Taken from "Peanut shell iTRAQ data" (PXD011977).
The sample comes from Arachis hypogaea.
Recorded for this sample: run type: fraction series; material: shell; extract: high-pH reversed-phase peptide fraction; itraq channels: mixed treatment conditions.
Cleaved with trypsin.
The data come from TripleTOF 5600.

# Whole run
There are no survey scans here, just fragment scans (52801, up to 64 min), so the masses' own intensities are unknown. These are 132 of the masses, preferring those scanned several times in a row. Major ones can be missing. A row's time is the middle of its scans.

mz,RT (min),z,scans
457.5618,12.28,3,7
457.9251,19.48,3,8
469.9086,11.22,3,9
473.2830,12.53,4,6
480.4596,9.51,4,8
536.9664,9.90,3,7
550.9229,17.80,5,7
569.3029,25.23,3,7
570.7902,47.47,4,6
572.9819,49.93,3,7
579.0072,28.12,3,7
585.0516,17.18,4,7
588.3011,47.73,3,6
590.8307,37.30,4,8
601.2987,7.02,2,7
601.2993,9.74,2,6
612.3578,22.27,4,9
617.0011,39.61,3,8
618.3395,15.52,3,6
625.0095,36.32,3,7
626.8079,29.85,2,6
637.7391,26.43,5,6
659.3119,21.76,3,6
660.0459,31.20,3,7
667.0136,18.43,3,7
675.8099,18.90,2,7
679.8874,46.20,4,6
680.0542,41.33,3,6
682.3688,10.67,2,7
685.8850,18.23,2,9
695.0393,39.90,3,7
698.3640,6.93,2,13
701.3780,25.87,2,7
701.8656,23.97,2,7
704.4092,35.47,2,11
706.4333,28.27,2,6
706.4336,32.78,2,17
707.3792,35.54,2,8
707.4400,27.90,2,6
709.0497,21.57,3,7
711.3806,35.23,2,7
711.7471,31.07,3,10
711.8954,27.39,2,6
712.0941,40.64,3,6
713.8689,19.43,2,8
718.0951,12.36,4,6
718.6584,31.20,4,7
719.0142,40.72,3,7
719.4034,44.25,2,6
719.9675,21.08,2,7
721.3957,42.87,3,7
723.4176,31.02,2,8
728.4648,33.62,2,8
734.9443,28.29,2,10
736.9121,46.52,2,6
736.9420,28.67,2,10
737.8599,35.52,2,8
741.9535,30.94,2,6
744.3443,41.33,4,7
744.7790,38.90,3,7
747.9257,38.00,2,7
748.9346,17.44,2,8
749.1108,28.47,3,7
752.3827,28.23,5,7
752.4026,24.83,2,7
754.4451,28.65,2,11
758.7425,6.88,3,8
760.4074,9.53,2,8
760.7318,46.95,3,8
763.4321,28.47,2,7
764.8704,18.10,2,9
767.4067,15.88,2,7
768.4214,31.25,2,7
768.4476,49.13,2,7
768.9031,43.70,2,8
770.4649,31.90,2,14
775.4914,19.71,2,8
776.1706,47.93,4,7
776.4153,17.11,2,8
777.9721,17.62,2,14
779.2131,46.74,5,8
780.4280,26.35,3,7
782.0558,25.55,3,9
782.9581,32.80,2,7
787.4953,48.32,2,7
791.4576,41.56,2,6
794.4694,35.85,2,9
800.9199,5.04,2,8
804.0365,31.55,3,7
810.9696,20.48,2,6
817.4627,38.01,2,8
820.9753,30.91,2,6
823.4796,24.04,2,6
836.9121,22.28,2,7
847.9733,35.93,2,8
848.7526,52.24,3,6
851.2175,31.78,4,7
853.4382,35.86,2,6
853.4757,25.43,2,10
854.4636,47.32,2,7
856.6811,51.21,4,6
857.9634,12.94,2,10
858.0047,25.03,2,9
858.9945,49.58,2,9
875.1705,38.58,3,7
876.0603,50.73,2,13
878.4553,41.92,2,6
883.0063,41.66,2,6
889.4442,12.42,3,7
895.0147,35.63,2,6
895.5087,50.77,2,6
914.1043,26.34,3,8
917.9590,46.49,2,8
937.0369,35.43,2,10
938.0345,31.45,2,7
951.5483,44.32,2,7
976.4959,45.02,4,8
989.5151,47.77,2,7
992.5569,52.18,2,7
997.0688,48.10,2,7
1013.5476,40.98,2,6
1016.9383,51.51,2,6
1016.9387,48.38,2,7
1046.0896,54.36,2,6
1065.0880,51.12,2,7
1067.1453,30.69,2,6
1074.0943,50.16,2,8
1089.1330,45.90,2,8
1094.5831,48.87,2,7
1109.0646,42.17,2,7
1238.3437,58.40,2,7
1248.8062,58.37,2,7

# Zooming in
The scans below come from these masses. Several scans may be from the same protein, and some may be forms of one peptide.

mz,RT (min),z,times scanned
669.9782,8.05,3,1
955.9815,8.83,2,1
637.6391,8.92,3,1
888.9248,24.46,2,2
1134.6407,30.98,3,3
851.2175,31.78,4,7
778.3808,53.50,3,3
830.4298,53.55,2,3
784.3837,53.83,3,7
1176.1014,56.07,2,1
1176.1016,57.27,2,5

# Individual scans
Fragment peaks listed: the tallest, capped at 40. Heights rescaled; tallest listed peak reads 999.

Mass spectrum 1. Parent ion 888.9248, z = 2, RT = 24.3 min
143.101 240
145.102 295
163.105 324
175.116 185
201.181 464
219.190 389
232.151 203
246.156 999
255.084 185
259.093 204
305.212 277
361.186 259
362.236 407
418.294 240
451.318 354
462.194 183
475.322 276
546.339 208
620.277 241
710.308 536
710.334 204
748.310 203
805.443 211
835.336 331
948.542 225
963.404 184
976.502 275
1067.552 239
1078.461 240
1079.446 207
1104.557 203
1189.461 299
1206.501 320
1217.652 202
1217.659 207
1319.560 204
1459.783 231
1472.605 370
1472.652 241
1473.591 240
Top hit: (itraq8)-GLNSEFDSFDDAR (confidence 99%)
Source protein: Lipoxygenase (DS421_19g647410, A0A6B9V5K7)
Annotated peaks:
175.116 → y(1)
246.156 → y(2)
305.212 → intact tag
361.186 → y(3)
362.236 → b(1)
475.322 → b(2)
710.308 → y(6)
805.443 → b(5)
1067.552 → b(7)

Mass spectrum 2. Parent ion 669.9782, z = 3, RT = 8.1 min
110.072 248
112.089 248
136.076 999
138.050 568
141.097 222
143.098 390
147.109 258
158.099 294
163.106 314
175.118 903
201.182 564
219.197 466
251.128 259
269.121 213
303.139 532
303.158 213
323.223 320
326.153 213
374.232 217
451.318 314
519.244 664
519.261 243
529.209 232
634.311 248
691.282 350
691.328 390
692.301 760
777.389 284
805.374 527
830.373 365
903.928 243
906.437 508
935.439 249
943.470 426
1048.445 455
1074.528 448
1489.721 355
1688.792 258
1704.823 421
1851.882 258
Top hit: YRNEELENLRGDGTGER (confidence 75%)
Source protein: Lipoxygenase (DS421_19g647410, A0A6B9V5K7), if the peptide is right
Annotated peaks:
136.076 → Y immonium
175.118 → y(1)
251.128 → y(5)-H2O++
519.244 → y(5)
692.301 → b(5)
777.389 → a(6)
805.374 → b(6)
830.373 → y(8)-NH3
943.470 → y(9)-NH3
1074.528 → y(10)
1489.721 → b(12)
1688.792 → y(15)
1704.823 → b(15)

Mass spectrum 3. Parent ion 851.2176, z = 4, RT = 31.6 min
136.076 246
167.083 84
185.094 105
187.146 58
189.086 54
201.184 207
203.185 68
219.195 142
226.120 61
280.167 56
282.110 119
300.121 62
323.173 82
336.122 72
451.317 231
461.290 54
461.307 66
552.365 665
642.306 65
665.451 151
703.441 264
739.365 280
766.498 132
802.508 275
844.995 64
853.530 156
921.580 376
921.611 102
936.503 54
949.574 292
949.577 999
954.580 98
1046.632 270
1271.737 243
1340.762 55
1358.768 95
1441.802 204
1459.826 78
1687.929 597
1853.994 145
Top hit: (itraq8)-RLEVFPPQSTLDPSIYGDQTSTITK(itraq8) (confidence 99%)
Source protein: Lipoxygenase (DS421_19g647410, A0A6B9V5K7)
Annotated peaks:
136.076 → Y immonium
167.083 → int(PS-H2O)
185.094 → int(PS)
189.086 → int(ST)
226.120 → int(PQ)
282.110 → int(DPS-H2O)
300.121 → int(DPS)
323.173 → int(PPQ)
336.122 → int(YGD)
451.317 → y(1)
461.307 → b(1)
552.365 → y(2)
642.306 → int(PQSTLD)
665.451 → y(3)
703.441 → b(3)
766.498 → y(4)
802.508 → b(4)
853.530 → y(5)
921.580 → a(5)
936.503 → b(14)++
949.577 → b(5)
954.580 → y(6)
1046.632 → b(6)
1271.737 → b(8)
1340.762 → b(9)-H2O
1358.768 → b(9)
1441.802 → b(10)-H2O
1459.826 → b(10)
1687.929 → b(12)
1853.994 → b(14)-H2O

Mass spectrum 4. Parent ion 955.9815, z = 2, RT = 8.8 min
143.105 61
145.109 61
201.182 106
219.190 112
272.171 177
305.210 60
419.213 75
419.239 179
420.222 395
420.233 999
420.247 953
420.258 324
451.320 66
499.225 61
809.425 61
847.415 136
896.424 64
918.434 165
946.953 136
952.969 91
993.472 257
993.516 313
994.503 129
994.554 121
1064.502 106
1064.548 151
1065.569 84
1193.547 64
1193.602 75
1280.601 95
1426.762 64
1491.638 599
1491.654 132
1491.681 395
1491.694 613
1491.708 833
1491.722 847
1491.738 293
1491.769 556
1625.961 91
Top hit: (itraq8)-DPNSEAPSSSTYVPR (confidence 99%)
Source protein: Lipoxygenase (DS421_19g647410, A0A6B9V5K7)
Annotated peaks:
272.171 → y(2)
420.233 → b(1)
809.425 → y(7)
847.415 → b(5)
918.434 → b(6)
946.953 → prec-H2O++
993.516 → y(9)
1064.548 → y(10)
1193.602 → y(11)
1280.601 → y(12)
1491.708 → y(14)

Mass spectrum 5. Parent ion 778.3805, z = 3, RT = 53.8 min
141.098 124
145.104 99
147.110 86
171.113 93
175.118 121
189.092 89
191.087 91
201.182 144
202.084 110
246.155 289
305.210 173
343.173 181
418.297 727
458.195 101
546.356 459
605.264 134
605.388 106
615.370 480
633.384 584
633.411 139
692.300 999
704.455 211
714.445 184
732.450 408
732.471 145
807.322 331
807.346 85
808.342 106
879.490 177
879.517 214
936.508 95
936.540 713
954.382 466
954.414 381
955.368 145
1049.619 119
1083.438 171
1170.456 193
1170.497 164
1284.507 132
Top hit: (itraq8)-LQSVFGLNSEFDSFDD(-h2o)AR (confidence 85%)
Source protein: Lipoxygenase (DS421_19g647410, A0A6B9V5K7)
Annotated peaks:
171.113 → int(GL)
175.118 → y(1)
246.155 → y(2)
305.210 → intact tag
343.173 → y(3)
418.297 → b(1)
458.195 → y(4)
546.356 → b(2)
605.264 → y(5)
605.388 → a(3)
615.370 → b(3)-H2O
633.384 → b(3)
692.300 → y(6)
704.455 → a(4)
714.445 → b(4)-H2O
732.450 → b(4)
807.322 → y(7)
879.517 → b(5)
936.540 → b(6)
954.382 → y(8)
1049.619 → b(7)
1083.438 → y(9)
1170.456 → y(10)
1284.507 → y(11)

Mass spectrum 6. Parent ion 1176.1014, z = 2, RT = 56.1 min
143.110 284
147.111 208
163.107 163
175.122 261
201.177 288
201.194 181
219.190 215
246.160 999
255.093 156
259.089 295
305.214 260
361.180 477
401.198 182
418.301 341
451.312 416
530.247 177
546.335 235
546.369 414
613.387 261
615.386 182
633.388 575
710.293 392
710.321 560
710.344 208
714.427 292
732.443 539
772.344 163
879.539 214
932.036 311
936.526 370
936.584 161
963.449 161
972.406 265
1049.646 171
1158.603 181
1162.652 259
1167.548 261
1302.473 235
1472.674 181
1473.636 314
Relative to scan 5, this peptide measures about 18.07 Da heavier. Recurring here: scan 5's b(1), b(2), b(3), b(4), y(1) and y(2).
Top hit: (itraq8)-LQSVFGLNSEFDSFDDAR (confidence 99%)
Source protein: Lipoxygenase (DS421_19g647410, A0A6B9V5K7)
Annotated peaks:
175.122 → y(1)
246.160 → y(2)
305.214 → intact tag
361.180 → y(3)
418.301 → b(1)
546.369 → b(2)
615.386 → b(3)-H2O
633.388 → b(3)
710.321 → y(6)
732.443 → b(4)
879.539 → b(5)
972.406 → y(8)
1049.646 → b(7)
1167.548 → prec-NH3++
1472.674 → y(13)

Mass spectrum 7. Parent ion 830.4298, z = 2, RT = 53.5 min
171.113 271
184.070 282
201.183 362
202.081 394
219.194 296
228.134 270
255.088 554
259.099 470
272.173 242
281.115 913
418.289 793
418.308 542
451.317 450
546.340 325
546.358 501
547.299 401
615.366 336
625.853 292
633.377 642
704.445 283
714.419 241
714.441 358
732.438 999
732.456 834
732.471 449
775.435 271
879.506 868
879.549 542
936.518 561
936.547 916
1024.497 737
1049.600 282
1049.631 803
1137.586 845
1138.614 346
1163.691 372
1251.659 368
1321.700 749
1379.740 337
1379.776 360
Against scan 6, this peptide measures about 691.34 Da lighter. Recurring here: scan 6's b(2), b(3), b(4) and b(7).
Top hit: (itraq8)-LQSVFGLNSEFD (confidence 99%)
Source protein: Lipoxygenase (DS421_19g647410, A0A6B9V5K7)
Annotated peaks:
281.115 → y(2)
418.289 → b(1)
546.358 → b(2)
615.366 → b(3)-H2O
633.377 → b(3)
714.441 → b(4)-H2O
732.456 → b(4)
936.547 → b(6)
1049.631 → b(7)
1163.691 → b(8)
1379.740 → b(10)

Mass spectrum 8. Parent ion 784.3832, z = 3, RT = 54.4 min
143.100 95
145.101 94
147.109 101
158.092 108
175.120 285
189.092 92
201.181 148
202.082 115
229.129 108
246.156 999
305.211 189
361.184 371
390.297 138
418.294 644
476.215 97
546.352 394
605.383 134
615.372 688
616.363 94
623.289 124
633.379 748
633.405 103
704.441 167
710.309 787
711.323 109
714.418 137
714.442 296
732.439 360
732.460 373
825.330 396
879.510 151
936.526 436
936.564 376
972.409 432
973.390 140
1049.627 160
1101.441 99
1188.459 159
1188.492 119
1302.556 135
The same neutral mass as scan 6, at another charge, but 2 min earlier. The peaks in common include scan 6's b(3), b(4), b(7), y(1), y(2), y(3), y(6) and y(8).
Top hit: (itraq8)-LQSVFGLNSEFDSFDDAR (confidence 99%)
Source protein: Lipoxygenase (DS421_19g647410, A0A6B9V5K7)
Annotated peaks:
158.092 → y(1)-NH3
175.120 → y(1)
202.082 → int(NS)
229.129 → y(2)-NH3
246.156 → y(2)
305.211 → intact tag
361.184 → y(3)
390.297 → a(1)
418.294 → b(1)
476.215 → y(4)
546.352 → b(2)
605.383 → a(3)
615.372 → b(3)-H2O
616.363 → b(3)-NH3
623.289 → y(5)
633.379 → b(3)
710.309 → y(6)
714.442 → b(4)-H2O
732.460 → b(4)
825.330 → y(7)
879.510 → b(5)
936.564 → b(6)
972.409 → y(8)
1049.627 → b(7)
1101.441 → y(9)
1188.492 → y(10)

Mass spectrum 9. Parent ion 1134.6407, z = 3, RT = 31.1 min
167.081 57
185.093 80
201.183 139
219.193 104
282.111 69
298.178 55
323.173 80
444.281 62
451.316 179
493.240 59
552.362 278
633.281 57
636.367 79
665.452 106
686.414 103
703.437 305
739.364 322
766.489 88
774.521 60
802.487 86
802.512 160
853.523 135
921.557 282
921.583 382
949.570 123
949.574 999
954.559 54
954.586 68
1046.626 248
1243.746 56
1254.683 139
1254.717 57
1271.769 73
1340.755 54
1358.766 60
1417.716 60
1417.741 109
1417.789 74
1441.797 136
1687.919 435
The same neutral mass as scan 3, in a different charge state. Shared peaks include that scan's b(9), b(12), y(1), y(2), y(3), y(4), y(5) and y(6).
Top hit: (itraq8)-RLEVFPPQSTLDPSIYGDQTSTITK(itraq8) (confidence 99%)
Source protein: Lipoxygenase (DS421_19g647410, A0A6B9V5K7)
Annotated peaks:
167.081 → int(PS-H2O)
185.093 → int(PS)
451.316 → y(1)
552.362 → y(2)
633.281 → int(PSIYGD)
636.367 → b(8)++
665.452 → y(3)
686.414 → b(3)-NH3
703.437 → b(3)
766.489 → y(4)
802.512 → b(4)
853.523 → y(5)
921.583 → a(5)
949.574 → b(5)
954.586 → y(6)
1046.626 → b(6)
1254.683 → y(9)
1254.717 → b(8)-NH3
1340.755 → b(9)-H2O
1358.766 → b(9)
1417.741 → y(10)
1441.797 → b(10)-H2O
1687.919 → b(12)

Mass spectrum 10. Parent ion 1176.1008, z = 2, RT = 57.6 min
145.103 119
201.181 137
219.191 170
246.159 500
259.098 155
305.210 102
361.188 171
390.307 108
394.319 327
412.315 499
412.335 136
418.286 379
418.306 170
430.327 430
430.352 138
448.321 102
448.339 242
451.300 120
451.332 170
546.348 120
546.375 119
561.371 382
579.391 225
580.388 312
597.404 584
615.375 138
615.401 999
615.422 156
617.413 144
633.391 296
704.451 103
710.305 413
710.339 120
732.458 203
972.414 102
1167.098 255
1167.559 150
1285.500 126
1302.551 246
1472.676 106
Same precursor as scan 6, but 2 min later. Shared peaks include that scan's b(1), b(3), b(4), y(2), y(3), y(6) and y(8).
Top hit: (itraq8)-LQSVFGLNSEFDSFDDAR (confidence 90%)
Source protein: Lipoxygenase (DS421_19g647410, A0A6B9V5K7)
Annotated peaks:
246.159 → y(2)
361.188 → y(3)
390.307 → a(1)
418.306 → b(1)
546.348 → b(2)
615.375 → b(3)-H2O
633.391 → b(3)
710.305 → y(6)
732.458 → b(4)
972.414 → y(8)
1167.098 → prec-H2O++
1167.559 → prec-NH3++
1285.500 → y(11)-NH3
1302.551 → y(11)

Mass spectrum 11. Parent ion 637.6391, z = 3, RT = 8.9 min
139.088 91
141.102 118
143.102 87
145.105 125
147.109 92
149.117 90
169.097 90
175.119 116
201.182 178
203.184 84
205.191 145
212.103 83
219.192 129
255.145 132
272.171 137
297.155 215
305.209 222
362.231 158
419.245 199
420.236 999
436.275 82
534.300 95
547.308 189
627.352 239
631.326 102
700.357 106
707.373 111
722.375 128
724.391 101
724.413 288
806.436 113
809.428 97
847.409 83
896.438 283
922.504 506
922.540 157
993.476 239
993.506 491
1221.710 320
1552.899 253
The same neutral mass as scan 4, at another charge and at about the same time. Recurring here: that scan's b(1), b(5), y(2), y(7) and y(9).
Top hit: (itraq8)-DPNSEAPSSSTYVPR (confidence 99%)
Source protein: Lipoxygenase (DS421_19g647410, A0A6B9V5K7)
Annotated peaks:
175.119 → y(1)
255.145 → y(2)-NH3
272.171 → y(2)
305.209 → intact tag
420.236 → b(1)
534.300 → y(4)
631.326 → b(3)
700.357 → b(4)-H2O
722.375 → y(6)
809.428 → y(7)
847.409 → b(5)
896.438 → y(8)
993.506 → y(9)
Probably co-isolated: (itraq8)-GGQQNK(itraq8)PAQLPTK(itraq8)PTPPGQAVR, charge 5, m/z 637.36; its peaks: b(3) 547.308, y(6) 627.352, y(9) 922.504, b(6) 1221.710, y(12) 1552.899

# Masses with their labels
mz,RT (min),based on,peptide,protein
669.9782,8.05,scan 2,YRNEELENLRGDGTGER (uncertain),"Lipoxygenase (A0A6B9V5K7), if the peptide is right"
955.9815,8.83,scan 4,(itraq8)-DPNSEAPSSSTYVPR,Lipoxygenase (A0A6B9V5K7)
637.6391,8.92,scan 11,(itraq8)-DPNSEAPSSSTYVPR,Lipoxygenase (A0A6B9V5K7)
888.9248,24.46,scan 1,(itraq8)-GLNSEFDSFDDAR,Lipoxygenase (A0A6B9V5K7)
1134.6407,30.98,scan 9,(itraq8)-RLEVFPPQSTLDPSIYGDQTSTITK(itraq8),Lipoxygenase (A0A6B9V5K7)
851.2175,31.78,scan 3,(itraq8)-RLEVFPPQSTLDPSIYGDQTSTITK(itraq8),Lipoxygenase (A0A6B9V5K7)
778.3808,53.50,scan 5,(itraq8)-LQSVFGLNSEFDSFDD(-h2o)AR,Lipoxygenase (A0A6B9V5K7)
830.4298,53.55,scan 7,(itraq8)-LQSVFGLNSEFD,Lipoxygenase (A0A6B9V5K7)
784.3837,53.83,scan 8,(itraq8)-LQSVFGLNSEFDSFDDAR,Lipoxygenase (A0A6B9V5K7)
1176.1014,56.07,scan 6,(itraq8)-LQSVFGLNSEFDSFDDAR,Lipoxygenase (A0A6B9V5K7)
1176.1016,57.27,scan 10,(itraq8)-LQSVFGLNSEFDSFDDAR,Lipoxygenase (A0A6B9V5K7)

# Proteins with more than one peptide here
- Scans 1, 3, 4, 5, 6, 7, 8, 9, 10 and 11: 5 peptides of Lipoxygenase (DS421_19g647410, A0A6B9V5K7). These scans cover residues 258-272, 300-317 and 388-412 of its 867 residues. Scan 2 may belong here too.